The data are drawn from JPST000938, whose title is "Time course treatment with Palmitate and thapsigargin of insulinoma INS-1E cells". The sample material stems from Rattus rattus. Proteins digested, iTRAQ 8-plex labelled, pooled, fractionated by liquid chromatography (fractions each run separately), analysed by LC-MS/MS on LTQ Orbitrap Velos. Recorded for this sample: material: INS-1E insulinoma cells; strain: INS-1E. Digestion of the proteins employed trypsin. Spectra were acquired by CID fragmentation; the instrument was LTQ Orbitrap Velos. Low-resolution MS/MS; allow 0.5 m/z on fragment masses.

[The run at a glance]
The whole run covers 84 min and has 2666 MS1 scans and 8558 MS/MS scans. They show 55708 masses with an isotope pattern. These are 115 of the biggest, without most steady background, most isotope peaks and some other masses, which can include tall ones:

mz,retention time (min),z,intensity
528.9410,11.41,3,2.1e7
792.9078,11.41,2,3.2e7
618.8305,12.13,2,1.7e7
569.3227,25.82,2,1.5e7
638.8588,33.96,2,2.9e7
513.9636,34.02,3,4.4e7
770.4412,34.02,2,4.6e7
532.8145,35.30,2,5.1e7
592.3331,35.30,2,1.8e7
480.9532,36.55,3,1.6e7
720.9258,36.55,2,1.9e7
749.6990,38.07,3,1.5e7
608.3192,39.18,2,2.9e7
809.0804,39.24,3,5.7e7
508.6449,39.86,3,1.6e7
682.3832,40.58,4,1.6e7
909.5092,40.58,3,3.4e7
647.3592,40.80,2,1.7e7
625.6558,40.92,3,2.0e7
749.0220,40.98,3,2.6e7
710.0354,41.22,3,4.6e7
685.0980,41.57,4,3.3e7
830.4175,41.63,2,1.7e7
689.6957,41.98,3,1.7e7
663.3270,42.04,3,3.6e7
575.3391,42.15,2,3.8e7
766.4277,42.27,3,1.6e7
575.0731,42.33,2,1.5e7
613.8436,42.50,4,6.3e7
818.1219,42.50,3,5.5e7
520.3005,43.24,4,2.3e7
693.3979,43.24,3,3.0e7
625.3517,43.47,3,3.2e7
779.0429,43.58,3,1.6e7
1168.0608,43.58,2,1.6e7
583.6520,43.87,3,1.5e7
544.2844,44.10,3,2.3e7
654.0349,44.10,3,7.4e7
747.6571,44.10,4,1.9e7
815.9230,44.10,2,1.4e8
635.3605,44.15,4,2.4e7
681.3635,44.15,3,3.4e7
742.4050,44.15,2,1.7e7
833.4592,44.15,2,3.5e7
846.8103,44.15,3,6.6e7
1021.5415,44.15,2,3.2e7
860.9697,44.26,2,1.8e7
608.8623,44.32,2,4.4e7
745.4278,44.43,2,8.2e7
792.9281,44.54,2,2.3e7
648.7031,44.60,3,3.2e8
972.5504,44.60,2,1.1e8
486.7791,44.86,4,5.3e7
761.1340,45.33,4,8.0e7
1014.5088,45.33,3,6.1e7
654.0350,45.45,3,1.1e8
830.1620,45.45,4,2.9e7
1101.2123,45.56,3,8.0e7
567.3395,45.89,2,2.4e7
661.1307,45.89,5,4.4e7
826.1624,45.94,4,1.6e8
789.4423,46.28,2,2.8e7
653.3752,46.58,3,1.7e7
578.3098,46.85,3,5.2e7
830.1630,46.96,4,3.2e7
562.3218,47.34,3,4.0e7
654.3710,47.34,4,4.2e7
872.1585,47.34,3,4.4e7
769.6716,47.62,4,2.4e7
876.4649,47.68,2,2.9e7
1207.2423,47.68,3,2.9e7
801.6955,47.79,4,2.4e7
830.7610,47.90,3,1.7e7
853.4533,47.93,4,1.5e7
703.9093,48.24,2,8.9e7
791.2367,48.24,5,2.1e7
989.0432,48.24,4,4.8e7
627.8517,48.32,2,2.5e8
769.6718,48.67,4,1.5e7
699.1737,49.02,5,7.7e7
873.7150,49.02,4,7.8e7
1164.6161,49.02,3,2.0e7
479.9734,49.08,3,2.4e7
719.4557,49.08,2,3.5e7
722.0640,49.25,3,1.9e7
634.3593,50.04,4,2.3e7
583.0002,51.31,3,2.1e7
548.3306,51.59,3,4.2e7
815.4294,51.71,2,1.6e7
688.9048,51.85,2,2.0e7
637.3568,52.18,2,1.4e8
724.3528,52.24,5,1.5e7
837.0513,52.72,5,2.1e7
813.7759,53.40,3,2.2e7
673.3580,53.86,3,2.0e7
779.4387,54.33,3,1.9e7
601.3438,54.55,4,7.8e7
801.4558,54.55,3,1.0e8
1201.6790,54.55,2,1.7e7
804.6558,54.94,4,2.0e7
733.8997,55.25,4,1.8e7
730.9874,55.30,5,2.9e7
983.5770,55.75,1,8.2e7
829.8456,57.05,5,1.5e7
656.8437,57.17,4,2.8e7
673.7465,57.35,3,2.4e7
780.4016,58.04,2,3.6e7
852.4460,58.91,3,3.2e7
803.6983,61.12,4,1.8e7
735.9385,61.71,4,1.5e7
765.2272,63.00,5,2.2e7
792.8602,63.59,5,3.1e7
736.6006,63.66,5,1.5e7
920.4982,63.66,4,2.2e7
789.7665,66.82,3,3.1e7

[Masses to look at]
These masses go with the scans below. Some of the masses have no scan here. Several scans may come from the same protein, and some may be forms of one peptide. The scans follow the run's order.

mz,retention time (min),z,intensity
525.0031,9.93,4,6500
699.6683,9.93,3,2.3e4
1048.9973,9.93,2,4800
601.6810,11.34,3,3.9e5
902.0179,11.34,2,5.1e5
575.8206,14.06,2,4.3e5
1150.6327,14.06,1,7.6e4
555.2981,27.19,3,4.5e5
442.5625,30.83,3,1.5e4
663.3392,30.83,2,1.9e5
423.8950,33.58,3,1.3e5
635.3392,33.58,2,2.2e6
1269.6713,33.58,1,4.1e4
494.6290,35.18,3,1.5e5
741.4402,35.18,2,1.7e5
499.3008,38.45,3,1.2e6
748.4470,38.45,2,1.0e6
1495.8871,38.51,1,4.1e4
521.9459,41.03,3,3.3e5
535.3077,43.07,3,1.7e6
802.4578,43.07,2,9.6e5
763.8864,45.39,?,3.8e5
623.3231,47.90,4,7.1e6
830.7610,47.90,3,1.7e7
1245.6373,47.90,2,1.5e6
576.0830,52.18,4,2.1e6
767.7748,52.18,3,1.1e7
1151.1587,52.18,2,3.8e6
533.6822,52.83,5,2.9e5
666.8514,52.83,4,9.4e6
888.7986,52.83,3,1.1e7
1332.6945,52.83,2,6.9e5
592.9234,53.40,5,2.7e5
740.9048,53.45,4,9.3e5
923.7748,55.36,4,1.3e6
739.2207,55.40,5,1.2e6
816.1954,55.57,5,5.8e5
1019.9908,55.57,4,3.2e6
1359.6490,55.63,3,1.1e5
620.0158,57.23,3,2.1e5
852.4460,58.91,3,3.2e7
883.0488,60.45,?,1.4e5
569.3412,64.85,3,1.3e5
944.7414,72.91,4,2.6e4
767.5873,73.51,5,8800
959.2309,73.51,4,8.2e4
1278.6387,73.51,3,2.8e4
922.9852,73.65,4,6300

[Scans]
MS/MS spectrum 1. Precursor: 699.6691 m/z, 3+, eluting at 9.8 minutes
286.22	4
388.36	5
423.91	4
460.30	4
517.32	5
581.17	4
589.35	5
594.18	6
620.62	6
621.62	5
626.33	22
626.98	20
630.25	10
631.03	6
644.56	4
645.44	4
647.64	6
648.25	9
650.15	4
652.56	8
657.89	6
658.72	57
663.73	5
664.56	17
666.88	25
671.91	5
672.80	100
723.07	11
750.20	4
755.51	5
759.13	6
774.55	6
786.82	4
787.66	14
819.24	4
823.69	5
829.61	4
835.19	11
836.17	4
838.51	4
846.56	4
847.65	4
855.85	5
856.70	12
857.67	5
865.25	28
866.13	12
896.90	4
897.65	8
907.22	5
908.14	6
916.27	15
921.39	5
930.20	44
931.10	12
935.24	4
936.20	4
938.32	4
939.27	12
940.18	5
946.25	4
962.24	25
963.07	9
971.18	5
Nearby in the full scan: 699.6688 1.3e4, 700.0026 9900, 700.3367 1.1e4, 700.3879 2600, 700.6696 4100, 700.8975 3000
Peak assignments: 460.30: y(3)+ +RER, 589.35: y(4)+ +E, 846.56: y(6)+ +QE, 423.91: y(6)++, 630.25: y(9)++ +RQE, 581.17: b(2)+ +(+304.21)-M(+15.99)E, 838.51: b(4)+ +QE, 626.33: b(7)++ +RQE, 897.65: b(11)++, 962.24: b(12)++ +E
First choice: (+304.21)-M(+15.99)EQERQEQEERER
Match probability: 90%

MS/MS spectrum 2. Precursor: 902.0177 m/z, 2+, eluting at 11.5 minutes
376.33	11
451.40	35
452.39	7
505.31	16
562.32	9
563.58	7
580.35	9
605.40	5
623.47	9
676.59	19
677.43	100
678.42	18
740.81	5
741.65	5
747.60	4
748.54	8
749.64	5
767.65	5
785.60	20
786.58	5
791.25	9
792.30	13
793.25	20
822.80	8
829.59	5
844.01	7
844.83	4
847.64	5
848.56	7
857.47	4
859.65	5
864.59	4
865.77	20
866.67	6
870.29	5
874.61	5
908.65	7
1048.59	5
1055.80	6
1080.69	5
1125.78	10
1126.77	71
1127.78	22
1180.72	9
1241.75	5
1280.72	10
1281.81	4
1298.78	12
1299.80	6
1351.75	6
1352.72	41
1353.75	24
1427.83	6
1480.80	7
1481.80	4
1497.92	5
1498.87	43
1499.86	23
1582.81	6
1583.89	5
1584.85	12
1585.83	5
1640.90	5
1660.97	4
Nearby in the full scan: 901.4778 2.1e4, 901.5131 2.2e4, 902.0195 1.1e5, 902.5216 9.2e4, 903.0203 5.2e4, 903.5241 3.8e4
Peak assignments: 451.40: y(1)+ +K(+304.21), 623.47: y(3)+ +GD, 1055.80: y(4)+ +K(+304.21), 1126.77: y(5)+ +A, 1241.75: y(6)+ +D, 1298.78: y(7)+ +G, 1427.83: y(8)+ +E, 376.33: b(1)+ +(+304.21)-A, 505.31: b(2)+ +E, 562.32: b(3)+ +G, 677.43: b(4)+ +D, 748.54: b(5)+ +A, 1180.72: b(6)+ +K(+304.21), 1352.72: b(8)+ +GD, 605.40: y(3)-H2O+, 1280.72: y(7)-H2O+, 452.39: y(1)+ isotope, 678.42: b(4)+ isotope, 749.64: b(5)+ isotope, 1127.78: y(5)+ isotope, 1299.80: y(7)+ isotope, 1353.75: b(8)+ isotope
First choice: (+304.21)-AEGDAK(+304.21)GDK(+304.21)
Match probability: 99%

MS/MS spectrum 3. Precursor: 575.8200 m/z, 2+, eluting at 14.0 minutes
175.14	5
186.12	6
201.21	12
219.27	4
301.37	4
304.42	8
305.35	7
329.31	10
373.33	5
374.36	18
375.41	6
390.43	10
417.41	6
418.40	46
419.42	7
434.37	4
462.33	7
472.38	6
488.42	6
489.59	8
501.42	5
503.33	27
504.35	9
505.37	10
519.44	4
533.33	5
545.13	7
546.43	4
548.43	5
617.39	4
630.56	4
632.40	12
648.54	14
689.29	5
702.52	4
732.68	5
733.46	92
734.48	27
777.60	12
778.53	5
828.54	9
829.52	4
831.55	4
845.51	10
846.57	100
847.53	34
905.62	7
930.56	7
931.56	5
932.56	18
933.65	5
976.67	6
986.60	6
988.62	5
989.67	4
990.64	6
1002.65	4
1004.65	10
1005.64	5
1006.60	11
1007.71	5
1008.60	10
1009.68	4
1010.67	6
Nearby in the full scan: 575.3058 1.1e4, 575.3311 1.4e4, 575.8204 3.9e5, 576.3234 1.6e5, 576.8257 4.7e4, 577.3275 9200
Peak assignments: 175.14: y(1)+ +R, 374.36: y(3)+ +QA, 503.33: y(4)+ +E, 632.40: y(5)+ +E, 733.46: y(6)+ +T, 418.40: b(1)+ +(+304.21)-I, 519.44: b(2)+ +T, 648.54: b(3)+ +E, 777.60: b(4)+ +E, 905.62: b(5)+ +Q, 976.67: b(6)+ +A, 501.42: b(2)-H2O+, 630.56: b(3)-H2O+, 390.43: a(1)+, 375.41: y(3)+ isotope, 419.42: b(1)+ isotope, 504.35: y(4)+ isotope, 734.48: y(6)+ isotope, 778.53: b(4)+ isotope
First choice: (+304.21)-ITEEQAR
Match probability: 99%

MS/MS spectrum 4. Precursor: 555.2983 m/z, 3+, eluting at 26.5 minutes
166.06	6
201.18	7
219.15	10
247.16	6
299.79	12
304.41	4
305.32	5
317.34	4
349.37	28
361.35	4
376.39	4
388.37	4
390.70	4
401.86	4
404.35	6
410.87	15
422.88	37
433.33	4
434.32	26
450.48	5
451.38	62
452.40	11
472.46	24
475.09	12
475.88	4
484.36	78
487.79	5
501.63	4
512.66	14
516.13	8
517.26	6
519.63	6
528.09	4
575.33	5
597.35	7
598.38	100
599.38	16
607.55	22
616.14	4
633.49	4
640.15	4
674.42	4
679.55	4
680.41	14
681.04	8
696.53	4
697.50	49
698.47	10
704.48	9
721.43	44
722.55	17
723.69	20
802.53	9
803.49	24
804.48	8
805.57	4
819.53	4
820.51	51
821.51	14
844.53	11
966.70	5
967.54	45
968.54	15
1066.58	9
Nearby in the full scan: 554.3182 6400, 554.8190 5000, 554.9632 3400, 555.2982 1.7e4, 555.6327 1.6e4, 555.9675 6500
Peak assignments: 451.38: y(1)+ +K(+304.21), 598.38: y(2)+ +M(+15.99), 299.79: y(2)++, 697.50: y(3)+ +V, 349.37: y(3)++, 844.53: y(4)+ +M(+15.99), 422.88: y(4)++, 472.46: y(5)++ +V, 434.32: b(1)+ +(+304.21)-E, 721.43: b(4)+ +TGE, 361.35: b(4)++, 820.51: b(5)+ +V, 410.87: b(5)++, 967.54: b(6)+ +M(+15.99), 484.36: b(6)++, 1066.58: b(7)+ +V, 607.55: b(8)++ +M(+15.99), 433.33: y(1)-H2O+, 679.55: y(3)-H2O+, 680.41: y(3)-NH3+, 802.53: b(5)-H2O+, 401.86: b(5)-H2O++, 452.40: y(1)+ isotope, 599.38: y(2)+ isotope, 698.47: y(3)+ isotope, 722.55: b(4)+ isotope, 821.51: b(5)+ isotope, 968.54: b(6)+ isotope
First choice: (+304.21)-ETGEVM(+15.99)VM(+15.99)K(+304.21)
Match probability: 99%

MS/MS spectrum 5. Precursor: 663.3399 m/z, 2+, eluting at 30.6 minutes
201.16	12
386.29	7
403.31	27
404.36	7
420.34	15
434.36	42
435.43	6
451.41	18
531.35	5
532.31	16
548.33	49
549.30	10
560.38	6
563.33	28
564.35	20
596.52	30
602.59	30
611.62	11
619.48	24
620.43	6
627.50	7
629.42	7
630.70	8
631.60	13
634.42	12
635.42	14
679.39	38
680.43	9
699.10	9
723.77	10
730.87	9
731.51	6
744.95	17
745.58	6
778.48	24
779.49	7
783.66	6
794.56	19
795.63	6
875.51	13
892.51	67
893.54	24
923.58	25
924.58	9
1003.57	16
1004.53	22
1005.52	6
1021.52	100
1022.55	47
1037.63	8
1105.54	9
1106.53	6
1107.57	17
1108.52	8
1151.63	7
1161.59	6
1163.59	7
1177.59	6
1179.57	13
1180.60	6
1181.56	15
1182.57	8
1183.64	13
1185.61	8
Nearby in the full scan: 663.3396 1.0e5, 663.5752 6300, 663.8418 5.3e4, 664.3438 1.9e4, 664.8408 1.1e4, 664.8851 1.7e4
Peak assignments: 403.31: y(3)+ +NNR, 532.31: y(4)+ +E, 679.39: y(5)+ +F, 778.48: y(6)+ +V, 892.51: y(7)+ +N, 434.36: b(1)+ +(+304.21)-E, 548.33: b(2)+ +N, 794.56: b(4)+ +VF, 923.58: b(5)+ +E, 1037.63: b(6)+ +N, 1151.63: b(7)+ +N, 386.29: y(3)-NH3+, 875.51: y(7)-NH3+, 531.35: b(2)-NH3+, 629.42: b(3)-H2O+, 619.48: a(3)+, 404.36: y(3)+ isotope, 435.43: b(1)+ isotope, 549.30: b(2)+ isotope, 680.43: y(5)+ isotope, 779.49: y(6)+ isotope, 795.63: b(4)+ isotope, 893.54: y(7)+ isotope, 924.58: b(5)+ isotope
First choice: (+304.21)-ENVFENNR
Match probability: 99%

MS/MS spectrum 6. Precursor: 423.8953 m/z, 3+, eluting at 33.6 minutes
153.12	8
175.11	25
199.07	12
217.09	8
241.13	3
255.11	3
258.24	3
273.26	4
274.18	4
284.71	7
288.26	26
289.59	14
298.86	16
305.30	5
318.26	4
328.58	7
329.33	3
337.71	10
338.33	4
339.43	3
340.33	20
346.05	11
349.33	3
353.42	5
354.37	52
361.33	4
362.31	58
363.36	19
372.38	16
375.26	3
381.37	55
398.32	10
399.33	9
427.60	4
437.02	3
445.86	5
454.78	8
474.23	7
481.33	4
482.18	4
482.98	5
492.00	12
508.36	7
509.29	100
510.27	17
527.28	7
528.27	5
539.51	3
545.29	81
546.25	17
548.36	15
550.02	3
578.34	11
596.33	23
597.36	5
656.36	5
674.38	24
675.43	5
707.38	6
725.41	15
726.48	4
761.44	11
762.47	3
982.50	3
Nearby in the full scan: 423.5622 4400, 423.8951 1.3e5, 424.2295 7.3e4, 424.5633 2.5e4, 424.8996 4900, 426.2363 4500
Peak assignments: 175.11: y(1)+ +R, 288.26: y(2)+ +L, 545.29: y(4)+ +EQ, 273.26: y(4)++, 674.38: y(5)+ +E, 337.71: y(5)++, 761.44: y(6)+ +S, 381.37: y(6)++, 454.78: y(7)++ +F, 362.31: b(1)+ +(+304.21)-G, 509.29: b(2)+ +F, 596.33: b(3)+ +S, 298.86: b(3)++, 725.41: b(4)+ +E, 982.50: b(6)+ +EQ, 492.00: b(6)++, 548.36: b(7)++ +L, 398.32: y(3)-H2O+, 527.28: y(4)-H2O+, 656.36: y(5)-H2O+, 372.38: y(6)-H2O++, 578.34: b(3)-H2O+, 707.38: b(4)-H2O+, 354.37: b(4)-H2O++, 481.33: a(2)+, 510.27: b(2)+ isotope, 546.25: y(4)+ isotope, 597.36: b(3)+ isotope, 675.43: y(5)+ isotope, 726.48: b(4)+ isotope, 762.47: y(6)+ isotope
First choice: (+304.21)-GFSEEQLR
Match probability: 99%

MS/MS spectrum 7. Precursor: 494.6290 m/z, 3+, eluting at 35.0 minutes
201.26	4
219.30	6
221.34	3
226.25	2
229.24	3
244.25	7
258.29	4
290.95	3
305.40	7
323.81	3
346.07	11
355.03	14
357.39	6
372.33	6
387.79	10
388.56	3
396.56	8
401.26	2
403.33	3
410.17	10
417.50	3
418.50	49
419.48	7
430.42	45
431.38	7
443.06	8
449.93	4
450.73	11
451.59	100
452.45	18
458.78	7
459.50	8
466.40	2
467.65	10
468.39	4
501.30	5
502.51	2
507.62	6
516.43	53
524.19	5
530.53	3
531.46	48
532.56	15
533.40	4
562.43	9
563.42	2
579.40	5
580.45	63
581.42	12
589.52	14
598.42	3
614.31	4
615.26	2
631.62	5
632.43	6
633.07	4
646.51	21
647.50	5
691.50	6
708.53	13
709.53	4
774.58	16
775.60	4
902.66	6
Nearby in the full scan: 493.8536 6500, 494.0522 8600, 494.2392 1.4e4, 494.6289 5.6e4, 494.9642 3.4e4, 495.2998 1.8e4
Peak assignments: 580.45: y(2)+ +EK(+304.21), 708.53: y(3)+ +Q, 355.03: y(3)++, 531.46: b(2)+ +(+304.21)-LL, 646.51: b(3)+ +D, 774.58: b(4)+ +Q, 387.79: b(4)++, 902.66: b(5)+ +Q, 516.43: b(6)++ +E, 562.43: y(2)-H2O+, 691.50: y(3)-NH3+, 443.06: b(5)-H2O++, 418.50: b(1)+ or y(4)++, 451.59: y(1)+ or b(5)++, 532.56: b(2)+ isotope, 581.42: y(2)+ isotope, 647.50: b(3)+ isotope, 709.53: y(3)+ isotope, 775.60: b(4)+ isotope
First choice: (+304.21)-LLDQQEK(+304.21)
Match probability: 99%

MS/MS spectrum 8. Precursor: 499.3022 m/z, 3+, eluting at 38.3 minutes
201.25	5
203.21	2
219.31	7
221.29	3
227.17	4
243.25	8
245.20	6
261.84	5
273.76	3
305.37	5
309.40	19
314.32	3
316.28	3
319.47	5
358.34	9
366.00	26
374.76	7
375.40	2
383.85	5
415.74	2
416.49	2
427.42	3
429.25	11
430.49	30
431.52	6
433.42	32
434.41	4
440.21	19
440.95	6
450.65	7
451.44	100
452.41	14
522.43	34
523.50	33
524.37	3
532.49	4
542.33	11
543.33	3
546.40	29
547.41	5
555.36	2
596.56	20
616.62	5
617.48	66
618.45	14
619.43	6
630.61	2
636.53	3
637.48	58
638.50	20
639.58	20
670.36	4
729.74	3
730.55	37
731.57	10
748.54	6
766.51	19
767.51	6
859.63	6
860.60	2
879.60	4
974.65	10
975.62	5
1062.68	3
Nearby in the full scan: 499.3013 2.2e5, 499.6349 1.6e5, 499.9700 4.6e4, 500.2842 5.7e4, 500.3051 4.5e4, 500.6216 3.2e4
Peak assignments: 451.44: y(1)+ +K(+304.21), 522.43: y(2)+ +A, 261.84: y(2)++, 637.48: y(3)+ +D, 766.51: y(4)+ +E, 383.85: y(4)++, 879.60: y(5)+ +L, 440.21: y(5)++, 532.49: y(7)++ +LA, 546.40: b(2)+ +(+304.21)-QL, 617.48: b(3)+ +A, 309.40: b(3)++, 730.55: b(4)+ +L, 366.00: b(4)++, 859.63: b(5)+ +E, 430.49: b(5)++, 974.65: b(6)+ +D, 748.54: y(4)-H2O+, 433.42: b(1)+ or y(1)-H2O+, 452.41: y(1)+ isotope, 547.41: b(2)+ isotope, 618.45: b(3)+ isotope, 638.50: y(3)+ isotope, 731.57: b(4)+ isotope, 767.51: y(4)+ isotope, 860.60: b(5)+ isotope, 975.62: b(6)+ isotope
First choice: (+304.21)-QLALEDAK(+304.21)
Match probability: 99%

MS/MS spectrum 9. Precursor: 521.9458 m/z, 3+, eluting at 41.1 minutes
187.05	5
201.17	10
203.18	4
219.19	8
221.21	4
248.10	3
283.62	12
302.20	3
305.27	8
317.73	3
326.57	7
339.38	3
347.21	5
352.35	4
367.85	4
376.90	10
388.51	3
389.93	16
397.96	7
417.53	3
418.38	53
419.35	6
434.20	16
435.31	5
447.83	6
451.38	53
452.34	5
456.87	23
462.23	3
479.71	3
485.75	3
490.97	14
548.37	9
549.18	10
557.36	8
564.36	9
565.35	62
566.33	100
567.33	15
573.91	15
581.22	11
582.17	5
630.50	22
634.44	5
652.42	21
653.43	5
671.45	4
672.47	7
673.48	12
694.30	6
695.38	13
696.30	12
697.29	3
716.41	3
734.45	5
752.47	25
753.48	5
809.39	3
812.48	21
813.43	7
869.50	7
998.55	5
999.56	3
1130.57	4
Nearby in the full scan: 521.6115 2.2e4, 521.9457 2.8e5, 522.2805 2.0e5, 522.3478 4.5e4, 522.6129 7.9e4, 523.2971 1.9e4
Peak assignments: 451.38: y(1)+ +K(+304.21), 566.33: y(2)+ +D, 752.47: y(4)+ +AD, 376.90: y(4)++, 456.87: y(5)++ +C(+57.02), 573.91: y(7)++ +SF, 418.38: b(1)+ +(+304.21)-I, 652.42: b(3)+ +SF, 812.48: b(4)+ +C(+57.02), 998.55: b(6)+ +AD, 557.36: b(7)++ +D, 734.45: y(4)-H2O+, 634.44: b(3)-H2O+, 490.97: b(6)-H2O++, 548.37: y(2)-H2O+ or b(7)-H2O++, 419.35: b(1)+ isotope, 452.34: y(1)+ isotope, 567.33: y(2)+ isotope, 653.43: b(3)+ isotope, 753.48: y(4)+ isotope, 813.43: b(4)+ isotope, 999.56: b(6)+ isotope
First choice: (+304.21)-ISFC(+57.02)ADDK(+304.21)
Match probability: 65%

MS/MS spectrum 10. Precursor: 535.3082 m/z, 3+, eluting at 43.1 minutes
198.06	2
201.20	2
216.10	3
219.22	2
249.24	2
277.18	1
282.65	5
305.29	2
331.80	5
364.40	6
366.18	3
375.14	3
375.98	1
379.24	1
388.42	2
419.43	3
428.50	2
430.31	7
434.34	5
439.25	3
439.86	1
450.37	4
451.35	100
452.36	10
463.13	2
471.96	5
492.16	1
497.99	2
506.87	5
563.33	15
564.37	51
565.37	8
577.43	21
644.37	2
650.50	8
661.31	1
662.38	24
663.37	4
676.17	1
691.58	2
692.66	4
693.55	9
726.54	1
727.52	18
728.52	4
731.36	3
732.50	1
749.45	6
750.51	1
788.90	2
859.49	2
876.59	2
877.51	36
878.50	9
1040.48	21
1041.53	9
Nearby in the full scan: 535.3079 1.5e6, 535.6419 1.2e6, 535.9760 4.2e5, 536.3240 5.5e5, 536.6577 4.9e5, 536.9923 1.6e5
Peak assignments: 451.35: y(1)+ +K(+304.21), 564.37: y(2)+ +L, 727.52: y(3)+ +Y, 364.40: y(3)++, 428.50: y(4)++ +Q, 471.96: y(5)++ +S, 563.33: b(2)+ +(+304.21)-EE, 662.38: b(3)+ +V, 749.45: b(4)+ +S, 375.14: b(4)++, 877.51: b(5)+ +Q, 439.25: b(5)++, 1040.48: b(6)+ +Y, 731.36: b(4)-H2O+, 366.18: b(4)-H2O++, 859.49: b(5)-H2O+, 430.31: b(5)-H2O++, 452.36: y(1)+ isotope, 565.37: y(2)+ isotope, 663.37: b(3)+ isotope, 728.52: y(3)+ isotope, 732.50: b(4)-H2O+ isotope, 750.51: b(4)+ isotope, 878.50: b(5)+ isotope, 1041.53: b(6)+ isotope
First choice: (+304.21)-EEVSQYLK(+304.21)
Match probability: 99%

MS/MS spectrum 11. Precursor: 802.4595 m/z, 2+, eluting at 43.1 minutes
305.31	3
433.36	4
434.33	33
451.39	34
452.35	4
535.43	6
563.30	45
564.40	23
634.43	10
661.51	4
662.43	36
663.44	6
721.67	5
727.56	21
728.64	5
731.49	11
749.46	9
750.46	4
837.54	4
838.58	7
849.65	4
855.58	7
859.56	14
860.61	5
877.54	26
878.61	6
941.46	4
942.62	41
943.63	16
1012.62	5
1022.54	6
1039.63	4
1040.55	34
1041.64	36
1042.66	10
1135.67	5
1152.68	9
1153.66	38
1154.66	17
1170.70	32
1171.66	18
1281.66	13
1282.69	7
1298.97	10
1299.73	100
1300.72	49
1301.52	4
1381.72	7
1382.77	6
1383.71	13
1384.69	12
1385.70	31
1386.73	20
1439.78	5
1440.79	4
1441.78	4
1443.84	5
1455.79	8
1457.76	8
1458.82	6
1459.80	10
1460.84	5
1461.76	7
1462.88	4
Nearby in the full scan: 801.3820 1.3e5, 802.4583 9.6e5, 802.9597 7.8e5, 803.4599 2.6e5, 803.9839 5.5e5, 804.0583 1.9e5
Same neutral mass as scan 10, at another charge and at about the same time. The peaks in common include that scan's b(2)+, b(3)+, b(4)+, b(5)+, b(6)+, y(1)+ and y(3)+.
Peak assignments: 451.39: y(1)+ +K(+304.21), 727.56: y(3)+ +YL, 855.58: y(4)+ +Q, 942.62: y(5)+ +S, 1041.64: y(6)+ +V, 1170.70: y(7)+ +E, 434.33: b(1)+ +(+304.21)-E, 563.30: b(2)+ +E, 662.43: b(3)+ +V, 749.46: b(4)+ +S, 877.54: b(5)+ +Q, 1040.55: b(6)+ +Y, 1153.66: b(7)+ +L, 433.36: y(1)-H2O+, 837.54: y(4)-H2O+, 838.58: y(4)-NH3+, 1152.68: y(7)-H2O+, 731.49: b(4)-H2O+, 859.56: b(5)-H2O+, 1022.54: b(6)-H2O+, 1135.67: b(7)-H2O+, 535.43: a(2)+, 634.43: a(3)+, 1012.62: a(6)+, 452.35: y(1)+ isotope, 663.44: b(3)+ isotope, 728.64: y(3)+ isotope, 750.46: b(4)+ isotope, 878.61: b(5)+ isotope, 943.63: y(5)+ isotope, 1042.66: y(6)+ isotope, 1154.66: b(7)+ isotope, 1171.66: y(7)+ isotope
First choice: (+304.21)-EEVSQYLK(+304.21)
Match probability: 99%

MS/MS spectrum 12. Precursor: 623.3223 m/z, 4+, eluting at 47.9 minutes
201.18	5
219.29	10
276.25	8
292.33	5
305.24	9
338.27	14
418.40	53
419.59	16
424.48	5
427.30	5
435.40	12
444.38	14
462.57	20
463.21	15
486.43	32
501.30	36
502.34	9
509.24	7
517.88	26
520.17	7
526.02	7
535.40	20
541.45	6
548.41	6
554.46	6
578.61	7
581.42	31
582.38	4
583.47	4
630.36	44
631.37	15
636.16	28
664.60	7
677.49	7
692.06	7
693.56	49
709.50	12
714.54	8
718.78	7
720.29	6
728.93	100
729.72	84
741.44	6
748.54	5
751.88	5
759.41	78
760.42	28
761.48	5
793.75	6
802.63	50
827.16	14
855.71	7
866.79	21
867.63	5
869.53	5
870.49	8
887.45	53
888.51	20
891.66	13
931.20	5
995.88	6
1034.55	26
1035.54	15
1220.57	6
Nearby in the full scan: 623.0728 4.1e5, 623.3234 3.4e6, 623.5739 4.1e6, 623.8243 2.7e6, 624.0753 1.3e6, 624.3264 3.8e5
Peak assignments: 338.27: y(2)+ +YR, 501.30: y(3)+ +Y, 630.36: y(4)+ +E, 759.41: y(5)+ +E, 887.45: y(6)+ +Q, 444.38: y(6)++, 1034.55: y(7)+ +F, 517.88: y(7)++, 1220.57: y(9)+ +DA, 827.16: y(10)++ +K(+304.21), 891.66: y(11)++ +E, 418.40: b(1)+ +(+304.21)-L, 581.42: b(2)+ +Y, 709.50: b(3)+ +Q, 636.16: b(5)++ +EK(+304.21), 693.56: b(6)++ +D, 728.93: b(7)++ +A, 802.63: b(8)++ +F, 866.79: b(9)++ +Q, 931.20: b(10)++ +E, 995.88: b(11)++ +E, 741.44: y(5)-H2O+, 869.53: y(6)-H2O+, 870.49: y(6)-NH3+, 419.59: b(1)+ isotope, 502.34: y(3)+ isotope, 582.38: b(2)+ isotope, 631.37: y(4)+ isotope, 760.42: y(5)+ isotope, 888.51: y(6)+ isotope, 1035.54: y(7)+ isotope
First choice: (+304.21)-LYQEK(+304.21)DAFQEEYYR
Match probability: 99%

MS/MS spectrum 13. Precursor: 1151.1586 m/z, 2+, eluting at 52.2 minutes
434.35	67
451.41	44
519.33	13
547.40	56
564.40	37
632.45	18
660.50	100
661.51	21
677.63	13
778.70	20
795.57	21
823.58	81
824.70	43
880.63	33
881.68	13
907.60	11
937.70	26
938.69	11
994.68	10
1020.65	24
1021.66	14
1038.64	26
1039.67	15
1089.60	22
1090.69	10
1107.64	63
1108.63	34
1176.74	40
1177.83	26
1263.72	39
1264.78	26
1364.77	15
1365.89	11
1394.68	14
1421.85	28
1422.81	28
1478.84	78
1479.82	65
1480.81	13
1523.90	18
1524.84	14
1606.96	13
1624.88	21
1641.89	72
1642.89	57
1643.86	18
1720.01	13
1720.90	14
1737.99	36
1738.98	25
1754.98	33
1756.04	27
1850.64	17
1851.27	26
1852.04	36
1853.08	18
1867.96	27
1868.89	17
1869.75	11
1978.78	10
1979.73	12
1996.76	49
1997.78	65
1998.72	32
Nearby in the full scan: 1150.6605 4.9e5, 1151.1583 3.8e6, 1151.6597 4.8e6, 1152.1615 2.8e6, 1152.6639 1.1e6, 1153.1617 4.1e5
Peak assignments: 451.41: y(1)+ +K(+304.21), 564.40: y(2)+ +L, 677.63: y(3)+ +I, 778.70: y(4)+ +T, 907.60: y(5)+ +E, 1176.74: y(8)+ +PTA, 1263.72: y(9)+ +S, 1364.77: y(10)+ +T, 1421.85: y(11)+ +G, 1478.84: y(12)+ +G, 1641.89: y(13)+ +Y, 1754.98: y(14)+ +L, 1867.96: y(15)+ +L, 434.35: b(1)+ +(+304.21)-E, 547.40: b(2)+ +L, 660.50: b(3)+ +L, 823.58: b(4)+ +Y, 880.63: b(5)+ +G, 937.70: b(6)+ +G, 1038.64: b(7)+ +T, 1394.68: b(11)+, 1523.90: b(12)+ +E, 1624.88: b(13)+ +T, 1737.99: b(14)+ +I, 1020.65: b(7)-H2O+, 1107.64: b(8)-H2O+, 1606.96: b(13)-H2O+, 1720.01: b(14)-H2O+, 519.33: a(2)+, 632.45: a(3)+, 795.57: a(4)+, 661.51: b(3)+ isotope, 824.70: b(4)+ isotope, 881.68: b(5)+ isotope, 938.69: b(6)+ isotope, 1021.66: b(7)-H2O+ isotope, 1039.67: b(7)+ isotope, 1108.63: b(8)-H2O+ isotope, 1177.83: y(8)+ isotope, 1264.78: y(9)+ isotope, 1365.89: y(10)+ isotope, 1422.81: y(11)+ isotope, 1479.82: y(12)+ isotope, 1524.84: b(12)+ isotope, 1642.89: y(13)+ isotope, 1720.90: b(14)-H2O+ isotope, 1738.98: b(14)+ isotope, 1756.04: y(14)+ isotope, 1868.89: y(15)+ isotope
First choice: (+304.21)-ELLYGGTSPTAETILK(+304.21)
Match probability: 99%

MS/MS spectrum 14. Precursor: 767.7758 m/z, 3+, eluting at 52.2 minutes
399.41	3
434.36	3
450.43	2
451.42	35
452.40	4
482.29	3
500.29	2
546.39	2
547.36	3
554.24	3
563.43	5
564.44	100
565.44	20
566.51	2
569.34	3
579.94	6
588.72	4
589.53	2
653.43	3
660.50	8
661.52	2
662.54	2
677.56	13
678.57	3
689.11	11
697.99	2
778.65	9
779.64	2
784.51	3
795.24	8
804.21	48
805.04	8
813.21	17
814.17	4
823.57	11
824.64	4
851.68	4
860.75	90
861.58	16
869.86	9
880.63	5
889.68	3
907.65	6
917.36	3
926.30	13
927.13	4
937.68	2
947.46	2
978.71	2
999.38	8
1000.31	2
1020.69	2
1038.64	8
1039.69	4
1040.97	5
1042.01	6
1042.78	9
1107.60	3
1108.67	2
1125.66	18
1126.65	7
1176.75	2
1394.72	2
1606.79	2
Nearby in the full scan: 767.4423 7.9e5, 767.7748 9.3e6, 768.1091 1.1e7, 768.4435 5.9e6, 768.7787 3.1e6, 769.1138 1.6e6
The same neutral mass as scan 13, at another charge and at about the same time. Shared peaks include that scan's b(7)+, b(11)+, y(1)+, y(2)+, y(3)+, y(4)+, y(5)+ and y(8)+.
Peak assignments: 451.42: y(1)+ +K(+304.21), 564.44: y(2)+ +L, 677.56: y(3)+ +I, 778.65: y(4)+ +T, 907.65: y(5)+ +E, 978.71: y(6)+ +A, 1176.75: y(8)+ +PT, 823.57: b(4)+, 880.63: b(5)+ +G, 937.68: b(6)+ +G, 1038.64: b(7)+ +T, 1125.66: b(8)+ +S, 563.43: b(8)++, 1394.72: b(11)+ +PTA, 697.99: b(11)++, 813.21: b(13)++ +ET, 869.86: b(14)++ +I, 926.30: b(15)++ +L, 889.68: y(5)-H2O+, 579.94: y(8)-H2O++, 1020.69: b(7)-H2O+, 653.43: b(10)-H2O++, 689.11: b(11)-H2O++, 804.21: b(13)-H2O++, 860.75: b(14)-H2O++, 452.40: y(1)+ isotope, 565.44: y(2)+ isotope, 678.57: y(3)+ isotope, 779.64: y(4)+ isotope, 824.64: b(4)+ isotope, 1039.69: b(7)+ isotope, 1126.65: b(8)+ isotope
First choice: (+304.21)-ELLYGGTSPTAETILK(+304.21)
Match probability: 99%

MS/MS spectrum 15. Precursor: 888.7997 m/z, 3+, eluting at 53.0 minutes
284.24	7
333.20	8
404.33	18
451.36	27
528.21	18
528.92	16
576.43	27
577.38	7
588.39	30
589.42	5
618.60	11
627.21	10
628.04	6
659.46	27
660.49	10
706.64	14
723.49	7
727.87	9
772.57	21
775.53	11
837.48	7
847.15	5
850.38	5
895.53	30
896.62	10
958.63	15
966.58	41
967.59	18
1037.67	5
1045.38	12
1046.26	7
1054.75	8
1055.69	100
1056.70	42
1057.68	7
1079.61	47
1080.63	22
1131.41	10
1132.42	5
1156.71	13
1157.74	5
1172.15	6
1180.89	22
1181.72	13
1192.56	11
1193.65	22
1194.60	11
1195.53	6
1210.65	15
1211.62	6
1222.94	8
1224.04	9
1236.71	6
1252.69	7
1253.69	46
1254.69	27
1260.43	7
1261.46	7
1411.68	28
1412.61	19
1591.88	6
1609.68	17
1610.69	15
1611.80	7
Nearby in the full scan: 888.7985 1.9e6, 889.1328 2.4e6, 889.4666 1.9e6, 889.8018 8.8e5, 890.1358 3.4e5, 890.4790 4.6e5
Peak assignments: 451.36: y(1)+ +K(+304.21), 588.39: y(2)+ +H, 659.46: y(3)+ +A, 772.57: y(4)+ +I, 958.63: y(6)+ +GE, 1055.69: y(7)+ +P, 1156.71: y(8)+ +T, 1253.69: y(9)+ +P, 627.21: y(9)++, 1045.38: y(16)++, 1131.41: y(18)++ +GD, 404.33: b(1)+ +(+304.21)-V, 576.43: b(3)+ +GD, 723.49: b(4)+ +F, 895.53: b(6)+ +GD, 966.58: b(7)+ +A, 1079.61: b(8)+ +I, 1193.65: b(9)+ +N, 1411.68: b(10)+ +W(+31.99), 706.64: b(10)++, 1609.68: b(12)+ +PT, 1037.67: y(7)-H2O+, 1236.71: y(9)-NH3+, 618.60: y(9)-H2O++, 1591.88: b(12)-H2O+, 577.38: b(3)+ isotope, 589.42: y(2)+ isotope, 660.49: y(3)+ isotope, 896.62: b(6)+ isotope, 967.59: b(7)+ isotope, 1056.70: y(7)+ isotope, 1080.63: b(8)+ isotope, 1157.74: y(8)+ isotope, 1194.60: b(9)+ isotope, 1254.69: y(9)+ isotope, 1412.61: b(10)+ isotope, 1610.69: b(12)+ isotope
First choice: (+304.21)-VGDFGDAINW(+31.99)PTPGEIAHK(+304.21)
Match probability: 90%

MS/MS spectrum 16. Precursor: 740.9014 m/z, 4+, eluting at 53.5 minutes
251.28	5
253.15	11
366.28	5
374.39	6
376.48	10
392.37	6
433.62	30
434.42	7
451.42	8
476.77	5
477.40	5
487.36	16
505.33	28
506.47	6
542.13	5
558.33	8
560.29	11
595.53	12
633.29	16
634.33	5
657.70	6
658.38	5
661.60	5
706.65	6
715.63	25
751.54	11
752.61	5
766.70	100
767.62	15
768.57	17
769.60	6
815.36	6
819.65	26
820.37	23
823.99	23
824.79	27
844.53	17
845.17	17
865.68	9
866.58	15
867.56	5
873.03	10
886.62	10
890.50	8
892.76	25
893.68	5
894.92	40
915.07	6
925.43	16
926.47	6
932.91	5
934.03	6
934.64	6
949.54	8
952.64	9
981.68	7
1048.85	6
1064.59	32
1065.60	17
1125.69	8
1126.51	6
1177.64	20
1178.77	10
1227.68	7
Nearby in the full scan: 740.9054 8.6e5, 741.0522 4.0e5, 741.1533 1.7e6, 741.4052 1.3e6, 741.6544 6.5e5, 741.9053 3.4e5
Peak assignments: 451.42: y(1)+ +K(+304.21), 751.54: y(4)+ +SGR, 376.48: y(4)++, 866.58: y(5)+ +D, 766.70: y(11)++, 823.99: y(12)++ +D, 892.76: y(13)++ +H, 633.29: y(14)+++ +I, 819.65: y(19)+++, 392.37: b(1)+ +(+304.21)-S, 505.33: b(2)+ +L, 253.15: b(2)++, 949.54: b(6)+, 1064.59: b(7)+ +D, 715.63: b(10)++ +IHD, 820.37: b(12)++ +PL, 934.03: b(14)++ +NI, 487.36: b(2)-H2O+, 844.53: b(5)-H2O+, 477.40: a(2)+, 595.53: y(13)+++ or y(8)-H2O++, 1177.64: b(8)+ or b(19)++, 506.47: b(2)+ isotope, 752.61: y(4)+ isotope, 867.56: y(5)+ isotope, 1065.60: b(7)+ isotope
First choice: (+304.21)-SLPPYSDIHDPLNILDDSGRK(+304.21)
Match probability: 99%

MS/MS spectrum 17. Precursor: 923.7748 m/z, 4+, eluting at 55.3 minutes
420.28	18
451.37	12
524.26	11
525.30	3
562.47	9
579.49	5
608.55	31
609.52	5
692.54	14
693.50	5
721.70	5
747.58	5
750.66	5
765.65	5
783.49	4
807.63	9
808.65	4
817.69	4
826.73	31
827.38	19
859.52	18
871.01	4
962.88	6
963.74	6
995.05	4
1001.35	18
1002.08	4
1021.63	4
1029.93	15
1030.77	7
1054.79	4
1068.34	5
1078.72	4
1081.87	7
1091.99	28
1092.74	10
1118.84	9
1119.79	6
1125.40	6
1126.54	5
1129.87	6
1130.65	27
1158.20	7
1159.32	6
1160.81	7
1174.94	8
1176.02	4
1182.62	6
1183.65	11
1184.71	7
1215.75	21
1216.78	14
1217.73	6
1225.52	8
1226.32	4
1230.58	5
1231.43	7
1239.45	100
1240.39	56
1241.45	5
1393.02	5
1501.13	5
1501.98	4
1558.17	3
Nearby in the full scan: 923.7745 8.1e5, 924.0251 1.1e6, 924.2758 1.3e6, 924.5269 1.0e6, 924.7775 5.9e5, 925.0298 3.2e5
Peak assignments: 451.37: y(1)+ +K(+304.21), 579.49: y(2)+ +Q, 692.54: y(3)+ +L, 807.63: y(4)+ +D, 1021.63: y(6)+ +LT, 1118.84: y(7)+ +P, 1215.75: y(8)+ +P, 608.55: y(8)++, 1091.99: y(26)+++, 420.28: b(1)+ +(+304.21)-D, 1068.34: b(16)++, 1125.40: b(17)++ +N, 1174.94: b(18)++ +V, 1239.45: b(19)++ +E, 826.73: b(19)+++, 1393.02: b(22)++ +PPL, 1001.35: b(24)+++ +TD, 562.47: y(2)-NH3+, 693.50: y(3)+ isotope, 808.65: y(4)+ isotope, 1119.79: y(7)+ isotope, 1216.78: y(8)+ isotope
First choice: (+304.21)-DLPRPSEVNETILRPLNVEPPLTDLQK(+304.21)
Match probability: 99%

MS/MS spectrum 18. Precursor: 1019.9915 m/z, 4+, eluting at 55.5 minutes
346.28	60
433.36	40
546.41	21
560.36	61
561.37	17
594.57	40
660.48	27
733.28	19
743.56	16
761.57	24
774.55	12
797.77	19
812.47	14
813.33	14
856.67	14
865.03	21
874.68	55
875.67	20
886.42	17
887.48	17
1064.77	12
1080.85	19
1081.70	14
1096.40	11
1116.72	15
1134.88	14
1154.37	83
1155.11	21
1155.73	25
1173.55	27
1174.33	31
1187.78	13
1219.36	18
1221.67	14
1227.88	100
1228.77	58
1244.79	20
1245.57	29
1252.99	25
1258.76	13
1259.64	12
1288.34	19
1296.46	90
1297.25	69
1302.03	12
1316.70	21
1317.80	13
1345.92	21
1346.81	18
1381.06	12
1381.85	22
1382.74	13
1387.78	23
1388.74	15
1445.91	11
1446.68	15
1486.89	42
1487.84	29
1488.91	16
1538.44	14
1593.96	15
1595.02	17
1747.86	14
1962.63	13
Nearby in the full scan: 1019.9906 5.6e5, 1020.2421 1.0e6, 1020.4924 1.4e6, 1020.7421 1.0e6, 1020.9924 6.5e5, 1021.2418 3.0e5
Peak assignments: 346.28: y(3)+ +GNR, 560.36: y(5)+ +VD, 774.55: y(7)+ +VD, 1221.67: y(11)+, 1080.85: y(18)++, 1154.37: y(19)++ +F, 1227.88: y(20)++ +F, 1296.46: y(21)++ +H, 1345.92: y(22)++ +V, 1381.06: y(23)++ +A, 1445.91: y(24)++ +E, 1538.44: y(26)++ +NA, 433.36: b(1)+ +(+304.21)-Q, 546.41: b(2)+ +L, 660.48: b(3)+ +N, 761.57: b(4)+ +T, 874.68: b(5)+ +I, 1116.72: b(7)+ +QN, 1187.78: b(8)+ +A, 594.57: b(8)++, 1316.70: b(9)+ +E, 1387.78: b(10)+ +A, 1486.89: b(11)+ +V, 812.47: b(12)++ +H, 1173.55: b(27)+++, 1244.79: b(29)+++ +VD, 1302.03: b(31)+++ +GN, 743.56: b(4)-H2O+, 856.67: b(5)-H2O+, 1593.96: y(14)+ or y(27)-NH3++, 561.37: y(5)+ isotope, 875.67: b(5)+ isotope, 1317.80: b(9)+ isotope, 1388.74: b(10)+ isotope, 1487.84: b(11)+ isotope
First choice: (+304.21)-QLNTIQNAEAVHFFC(+57.02)NYEESRGNYLVDVDGNR
Match probability: 99%

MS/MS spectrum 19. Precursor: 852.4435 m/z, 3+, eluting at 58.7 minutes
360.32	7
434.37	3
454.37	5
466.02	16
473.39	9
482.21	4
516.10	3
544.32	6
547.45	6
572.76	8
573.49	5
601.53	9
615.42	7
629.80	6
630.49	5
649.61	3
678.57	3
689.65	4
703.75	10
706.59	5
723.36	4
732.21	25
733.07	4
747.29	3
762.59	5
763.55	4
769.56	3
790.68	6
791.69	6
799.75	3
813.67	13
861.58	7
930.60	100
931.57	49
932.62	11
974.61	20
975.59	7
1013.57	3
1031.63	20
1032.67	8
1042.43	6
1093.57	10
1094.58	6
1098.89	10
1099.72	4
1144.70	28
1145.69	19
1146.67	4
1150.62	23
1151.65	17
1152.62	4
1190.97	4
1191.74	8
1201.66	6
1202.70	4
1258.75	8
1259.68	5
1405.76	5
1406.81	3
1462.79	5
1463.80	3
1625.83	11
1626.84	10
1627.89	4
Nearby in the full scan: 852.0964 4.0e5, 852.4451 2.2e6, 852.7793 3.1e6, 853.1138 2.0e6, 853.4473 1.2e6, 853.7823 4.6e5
Peak assignments: 974.61: y(8)+, 544.32: y(9)++ +I, 1201.66: y(10)+ +N, 601.53: y(10)++, 1258.75: y(11)+ +G, 1405.76: y(12)+ +F, 703.75: y(12)++, 1150.62: b(8)+, 791.69: b(12)++, 473.39: b(2)-H2O+, 975.59: y(8)+ isotope, 1151.65: b(8)+ isotope, 1202.70: y(10)+ isotope, 1259.68: y(11)+ isotope, 1406.81: y(12)+ isotope
First choice: (+304.21)-SVFSVDPNFGNITLVEELDR
Match probability: 90%

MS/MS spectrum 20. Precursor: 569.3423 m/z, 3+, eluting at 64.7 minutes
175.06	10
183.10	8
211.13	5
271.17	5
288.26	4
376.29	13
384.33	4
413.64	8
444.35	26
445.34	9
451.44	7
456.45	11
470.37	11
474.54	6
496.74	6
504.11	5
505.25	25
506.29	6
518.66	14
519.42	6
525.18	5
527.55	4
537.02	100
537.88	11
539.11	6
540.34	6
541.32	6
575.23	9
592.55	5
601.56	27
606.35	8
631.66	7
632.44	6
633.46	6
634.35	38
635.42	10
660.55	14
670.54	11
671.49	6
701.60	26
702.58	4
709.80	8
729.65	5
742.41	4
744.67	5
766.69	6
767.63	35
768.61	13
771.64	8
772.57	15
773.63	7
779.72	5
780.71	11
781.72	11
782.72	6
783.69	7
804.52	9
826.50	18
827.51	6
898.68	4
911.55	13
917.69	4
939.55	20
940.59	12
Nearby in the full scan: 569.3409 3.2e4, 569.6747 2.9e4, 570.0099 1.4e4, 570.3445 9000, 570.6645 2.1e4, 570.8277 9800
Peak assignments: none
First choice: unassigned

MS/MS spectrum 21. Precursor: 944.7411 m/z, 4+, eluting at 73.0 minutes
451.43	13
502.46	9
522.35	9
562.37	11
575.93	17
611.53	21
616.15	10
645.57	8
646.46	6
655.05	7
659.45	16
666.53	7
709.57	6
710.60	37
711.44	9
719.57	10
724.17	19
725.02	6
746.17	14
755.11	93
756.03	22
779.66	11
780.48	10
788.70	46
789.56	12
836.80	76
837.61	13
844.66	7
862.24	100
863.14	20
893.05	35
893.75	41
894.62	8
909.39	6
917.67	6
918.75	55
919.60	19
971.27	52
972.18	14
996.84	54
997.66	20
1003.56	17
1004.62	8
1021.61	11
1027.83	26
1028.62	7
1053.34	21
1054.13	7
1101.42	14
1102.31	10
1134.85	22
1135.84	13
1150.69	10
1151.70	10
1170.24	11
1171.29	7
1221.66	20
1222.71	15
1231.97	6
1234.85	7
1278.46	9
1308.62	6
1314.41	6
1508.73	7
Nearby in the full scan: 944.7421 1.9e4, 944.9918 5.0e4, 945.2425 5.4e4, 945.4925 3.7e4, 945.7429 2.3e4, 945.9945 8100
Peak assignments: 451.43: y(1)+ +K(+304.21), 522.35: y(2)+ +A, 659.45: y(3)+ +H, 1003.56: y(6)+ +C(+57.02)AI, 502.46: y(6)++, 616.15: y(8)++ +NL, 666.53: y(9)++ +T, 724.17: y(10)++ +D, 788.70: y(11)++ +E, 862.24: y(12)++ +F, 996.84: y(15)++ +VGL, 1053.34: y(16)++ +L, 1134.85: y(17)++ +Y, 1170.24: y(18)++ +A, 1234.85: y(19)++ +E, 1278.46: y(20)++ +S, 562.37: b(3)+ +(+304.21)-SAV, 709.57: b(4)+ +M(+15.99), 1021.61: b(7)+ +ALQ, 1150.69: b(8)+ +E, 575.93: b(8)++, 1221.66: b(9)+ +A, 611.53: b(9)++, 1308.62: b(10)+ +S, 655.05: b(10)++, 719.57: b(11)++ +E, 1508.73: b(12)+ +A, 755.11: b(12)++, 893.05: b(14)++ +YL, 971.27: b(16)++ +VG, 1027.83: b(17)++ +L, 1101.42: b(18)++ +F, 1004.62: y(6)+ isotope, 1222.71: b(9)+ isotope
First choice: (+304.21)-SAVM(+15.99)ALQEASEAYLVGLFEDTNLC(+57.02)AIHAK(+304.21)
Match probability: 99%

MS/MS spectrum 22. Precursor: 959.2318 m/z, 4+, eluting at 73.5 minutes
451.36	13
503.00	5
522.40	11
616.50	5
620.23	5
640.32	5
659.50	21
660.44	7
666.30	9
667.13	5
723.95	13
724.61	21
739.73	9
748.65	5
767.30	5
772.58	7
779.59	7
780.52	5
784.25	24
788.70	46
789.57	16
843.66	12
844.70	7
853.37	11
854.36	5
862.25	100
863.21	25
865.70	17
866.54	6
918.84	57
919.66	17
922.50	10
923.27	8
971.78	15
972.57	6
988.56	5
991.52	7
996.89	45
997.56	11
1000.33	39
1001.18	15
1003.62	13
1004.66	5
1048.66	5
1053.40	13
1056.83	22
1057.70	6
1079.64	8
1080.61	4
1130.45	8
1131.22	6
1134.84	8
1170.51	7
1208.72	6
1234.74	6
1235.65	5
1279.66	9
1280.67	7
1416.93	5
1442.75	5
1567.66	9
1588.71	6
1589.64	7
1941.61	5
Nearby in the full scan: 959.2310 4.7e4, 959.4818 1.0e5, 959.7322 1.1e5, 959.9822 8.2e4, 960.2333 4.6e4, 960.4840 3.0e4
Compared with scan 21, this peptide measures about 57.96 Da heavier. Recurring here: that scan's y(9)++, y(10)++, y(11)++, y(12)++, y(15)++, y(16)++, y(17)++ and y(19)++. Shifted by that mass: that scan's b(3)+ to 620.23 (b(6)+ here), b(4)+ to 767.30 (b(7)+ here), b(7)+ to 1079.64 (b(10)+ here), b(8)+ to 1208.72 (b(11)+ here), b(9)+ to 1279.66 (b(12)+ here).
Peak assignments: 451.36: y(1)+ +K(+304.21), 522.40: y(2)+ +A, 659.50: y(3)+ +H, 772.58: y(4)+ +I, 843.66: y(5)+ +A, 1003.62: y(6)+ +C(+57.02), 666.30: y(9)++ +TNL, 723.95: y(10)++ +D, 788.70: y(11)++ +E, 862.25: y(12)++ +F, 996.89: y(15)++ +VGL, 1053.40: y(16)++ +L, 1134.84: y(17)++ +Y, 1234.74: y(19)++ +EA, 620.23: b(6)+, 767.30: b(7)+ +M(+15.99), 1079.64: b(10)+ +ALQ, 1208.72: b(11)+ +E, 1279.66: b(12)+ +A, 640.32: b(12)++, 865.70: b(16)++, 971.78: b(18)++ +LV, 1000.33: b(19)++ +G, 1056.83: b(20)++ +L, 1130.45: b(21)++ +F, 918.84: y(13)++ or y(22)+++, 660.44: y(3)+ isotope, 844.70: y(5)+ isotope, 1004.66: y(6)+ isotope, 1080.61: b(10)+ isotope, 1280.67: b(12)+ isotope
First choice: FQSSAVM(+15.99)ALQEASEAYLVGLFEDTNLC(+57.02)AIHAK(+304.21)
Match probability: 99%

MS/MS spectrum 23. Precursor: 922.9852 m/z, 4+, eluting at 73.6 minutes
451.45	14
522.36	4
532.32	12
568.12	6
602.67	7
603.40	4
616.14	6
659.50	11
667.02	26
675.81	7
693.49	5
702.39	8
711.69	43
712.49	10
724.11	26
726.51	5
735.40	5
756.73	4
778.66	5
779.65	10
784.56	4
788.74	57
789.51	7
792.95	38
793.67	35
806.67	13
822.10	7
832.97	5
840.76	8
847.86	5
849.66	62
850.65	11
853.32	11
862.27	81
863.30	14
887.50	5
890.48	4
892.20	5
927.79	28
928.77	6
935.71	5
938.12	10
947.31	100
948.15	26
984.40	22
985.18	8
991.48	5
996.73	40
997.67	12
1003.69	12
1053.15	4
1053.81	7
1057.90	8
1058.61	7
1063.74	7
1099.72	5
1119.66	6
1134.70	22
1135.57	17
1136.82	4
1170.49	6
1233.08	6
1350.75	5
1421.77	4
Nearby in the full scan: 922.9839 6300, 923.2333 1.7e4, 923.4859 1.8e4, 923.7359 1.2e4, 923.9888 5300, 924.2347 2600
Compared with scan 21, the neutral mass is about 87.02 Da lighter. Shared peaks include scan 21's y(3)+, y(6)+, y(8)++, y(10)++, y(11)++, y(12)++, y(15)++ and y(16)++. Moved by the same mass, divided by the ion's charge: scan 21's b(8)+ to 1063.74 (b(7)+ here), b(12)+ to 1421.77 (b(11)+ here), b(12)++ to 711.69 (b(11)++ here), b(14)++ to 849.66 (b(13)++ here), b(16)++ to 927.79 (b(15)++ here).
Peak assignments: 451.45: y(1)+ +K(+304.21), 522.36: y(2)+ +A, 659.50: y(3)+ +H, 1003.69: y(6)+ +C(+57.02)AI, 616.14: y(8)++ +NL, 724.11: y(10)++ +DT, 788.74: y(11)++ +E, 862.27: y(12)++ +F, 947.31: y(14)++ +GL, 996.73: y(15)++ +V, 1053.15: y(16)++ +L, 693.49: b(4)+, 806.67: b(5)+ +L, 1063.74: b(7)+ +QE, 1350.75: b(10)+ +ASE, 1421.77: b(11)+ +A, 711.69: b(11)++, 792.95: b(12)++ +Y, 849.66: b(13)++ +L, 927.79: b(15)++ +VG, 984.40: b(16)++ +L, 1057.90: b(17)++ +F, 938.12: y(14)-H2O++, 1134.70: b(8)+ or y(17)++
First choice: (+304.21)-AVM(+15.99)ALQEASEAYLVGLFEDTNLC(+57.02)AIHAK(+304.21)
Match probability: 99%

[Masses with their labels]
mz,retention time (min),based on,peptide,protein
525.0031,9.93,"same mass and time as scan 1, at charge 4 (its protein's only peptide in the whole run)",(+304.21)-M(+15.99)EQERQEQEERER,Dbn1 (rests on one peptide)
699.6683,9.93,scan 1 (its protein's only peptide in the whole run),(+304.21)-M(+15.99)EQERQEQEERER,Dbn1 (rests on one peptide)
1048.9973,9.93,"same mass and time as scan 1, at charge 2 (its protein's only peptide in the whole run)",(+304.21)-M(+15.99)EQERQEQEERER,Dbn1 (rests on one peptide)
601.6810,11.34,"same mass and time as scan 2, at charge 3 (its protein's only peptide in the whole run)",(+304.21)-AEGDAK(+304.21)GDK(+304.21),Non-histone chromosomal protein HMG-17 (A0A8I6AC51) (rests on one peptide)
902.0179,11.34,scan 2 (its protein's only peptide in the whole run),(+304.21)-AEGDAK(+304.21)GDK(+304.21),Non-histone chromosomal protein HMG-17 (A0A8I6AC51) (rests on one peptide)
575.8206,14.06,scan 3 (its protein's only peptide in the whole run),(+304.21)-ITEEQAR,Dlg4 (rests on one peptide)
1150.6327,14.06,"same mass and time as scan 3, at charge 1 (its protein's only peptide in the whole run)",(+304.21)-ITEEQAR,Dlg4 (rests on one peptide)
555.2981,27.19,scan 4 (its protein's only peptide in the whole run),(+304.21)-ETGEVM(+15.99)VM(+15.99)K(+304.21),Limk1 (rests on one peptide)
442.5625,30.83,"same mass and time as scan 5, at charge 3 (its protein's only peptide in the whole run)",(+304.21)-ENVFENNR,Micall1 (rests on one peptide)
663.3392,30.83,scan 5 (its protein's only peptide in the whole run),(+304.21)-ENVFENNR,Micall1 (rests on one peptide)
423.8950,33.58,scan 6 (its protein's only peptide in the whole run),(+304.21)-GFSEEQLR,Tagln3 (rests on one peptide)
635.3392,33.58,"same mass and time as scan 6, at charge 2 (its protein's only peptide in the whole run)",(+304.21)-GFSEEQLR,Tagln3 (rests on one peptide)
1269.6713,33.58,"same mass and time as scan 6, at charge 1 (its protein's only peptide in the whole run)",(+304.21)-GFSEEQLR,Tagln3 (rests on one peptide)
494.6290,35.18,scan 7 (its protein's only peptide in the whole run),(+304.21)-LLDQQEK(+304.21),Slc38a10 (rests on one peptide)
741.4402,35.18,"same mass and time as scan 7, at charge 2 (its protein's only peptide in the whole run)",(+304.21)-LLDQQEK(+304.21),Slc38a10 (rests on one peptide)
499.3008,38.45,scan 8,(+304.21)-QLALEDAK(+304.21),Larp1
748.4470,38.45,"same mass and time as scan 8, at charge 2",(+304.21)-QLALEDAK(+304.21),Larp1
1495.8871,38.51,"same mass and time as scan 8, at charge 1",(+304.21)-QLALEDAK(+304.21),Larp1
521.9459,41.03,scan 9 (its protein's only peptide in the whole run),(+304.21)-ISFC(+57.02)ADDK(+304.21) (uncertain),"Gulp1, if the peptide is right (rests on one peptide)"
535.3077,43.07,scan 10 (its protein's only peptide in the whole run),(+304.21)-EEVSQYLK(+304.21),Ptrhd1 (rests on one peptide)
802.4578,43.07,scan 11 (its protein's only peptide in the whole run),(+304.21)-EEVSQYLK(+304.21),Ptrhd1 (rests on one peptide)
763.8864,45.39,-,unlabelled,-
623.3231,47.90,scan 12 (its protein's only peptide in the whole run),(+304.21)-LYQEK(+304.21)DAFQEEYYR,Agpat4 (rests on one peptide)
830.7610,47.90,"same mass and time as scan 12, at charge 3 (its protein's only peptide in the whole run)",(+304.21)-LYQEK(+304.21)DAFQEEYYR,Agpat4 (rests on one peptide)
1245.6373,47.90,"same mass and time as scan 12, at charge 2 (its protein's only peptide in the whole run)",(+304.21)-LYQEK(+304.21)DAFQEEYYR,Agpat4 (rests on one peptide)
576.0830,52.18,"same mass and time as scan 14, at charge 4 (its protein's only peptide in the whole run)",(+304.21)-ELLYGGTSPTAETILK(+304.21),Stau1 (rests on one peptide)
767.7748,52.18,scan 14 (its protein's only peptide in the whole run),(+304.21)-ELLYGGTSPTAETILK(+304.21),Stau1 (rests on one peptide)
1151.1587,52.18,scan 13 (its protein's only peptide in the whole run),(+304.21)-ELLYGGTSPTAETILK(+304.21),Stau1 (rests on one peptide)
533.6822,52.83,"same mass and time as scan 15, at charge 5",(+304.21)-VGDFGDAINW(+31.99)PTPGEIAHK(+304.21),Larp1
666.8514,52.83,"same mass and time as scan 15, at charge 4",(+304.21)-VGDFGDAINW(+31.99)PTPGEIAHK(+304.21),Larp1
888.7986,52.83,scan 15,(+304.21)-VGDFGDAINW(+31.99)PTPGEIAHK(+304.21),Larp1
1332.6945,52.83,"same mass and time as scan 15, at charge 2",(+304.21)-VGDFGDAINW(+31.99)PTPGEIAHK(+304.21),Larp1
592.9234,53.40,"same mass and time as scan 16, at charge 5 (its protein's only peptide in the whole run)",(+304.21)-SLPPYSDIHDPLNILDDSGRK(+304.21),Rfx6 (rests on one peptide)
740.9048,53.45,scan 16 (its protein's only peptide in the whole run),(+304.21)-SLPPYSDIHDPLNILDDSGRK(+304.21),Rfx6 (rests on one peptide)
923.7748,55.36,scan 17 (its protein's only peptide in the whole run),(+304.21)-DLPRPSEVNETILRPLNVEPPLTDLQK(+304.21),Cdc5l (rests on one peptide)
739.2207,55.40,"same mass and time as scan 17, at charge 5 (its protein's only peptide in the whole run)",(+304.21)-DLPRPSEVNETILRPLNVEPPLTDLQK(+304.21),Cdc5l (rests on one peptide)
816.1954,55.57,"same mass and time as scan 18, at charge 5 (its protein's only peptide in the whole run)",(+304.21)-QLNTIQNAEAVHFFC(+57.02)NYEESRGNYLVDVDGNR,Abat (rests on one peptide)
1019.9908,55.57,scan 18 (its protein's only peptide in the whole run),(+304.21)-QLNTIQNAEAVHFFC(+57.02)NYEESRGNYLVDVDGNR,Abat (rests on one peptide)
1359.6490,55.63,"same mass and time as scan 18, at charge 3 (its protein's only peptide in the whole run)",(+304.21)-QLNTIQNAEAVHFFC(+57.02)NYEESRGNYLVDVDGNR,Abat (rests on one peptide)
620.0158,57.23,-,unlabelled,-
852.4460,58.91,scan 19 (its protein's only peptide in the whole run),(+304.21)-SVFSVDPNFGNITLVEELDR,Cdhr1 (rests on one peptide)
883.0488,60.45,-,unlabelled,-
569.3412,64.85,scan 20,unlabelled,-
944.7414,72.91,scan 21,(+304.21)-SAVM(+15.99)ALQEASEAYLVGLFEDTNLC(+57.02)AIHAK(+304.21),H3c13
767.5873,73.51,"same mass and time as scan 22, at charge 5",FQSSAVM(+15.99)ALQEASEAYLVGLFEDTNLC(+57.02)AIHAK(+304.21),H3c13
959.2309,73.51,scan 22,FQSSAVM(+15.99)ALQEASEAYLVGLFEDTNLC(+57.02)AIHAK(+304.21),H3c13
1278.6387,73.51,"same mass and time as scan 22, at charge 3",FQSSAVM(+15.99)ALQEASEAYLVGLFEDTNLC(+57.02)AIHAK(+304.21),H3c13
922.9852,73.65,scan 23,(+304.21)-AVM(+15.99)ALQEASEAYLVGLFEDTNLC(+57.02)AIHAK(+304.21),H3c13

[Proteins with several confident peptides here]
- Scans 8 and 15: 2 peptides of La ribonucleoprotein 1, translational regulator (Larp1, A0A8I6GJC3, Rattus norvegicus). These scans cover residues 272-290 and 1046-1053 of its 1204 residues.
- Scans 21, 22 and 23: 3 peptides of Histone H3 (H3c13, A6KLN8, Rattus norvegicus). These scans cover residues 85-116 of its 136 residues.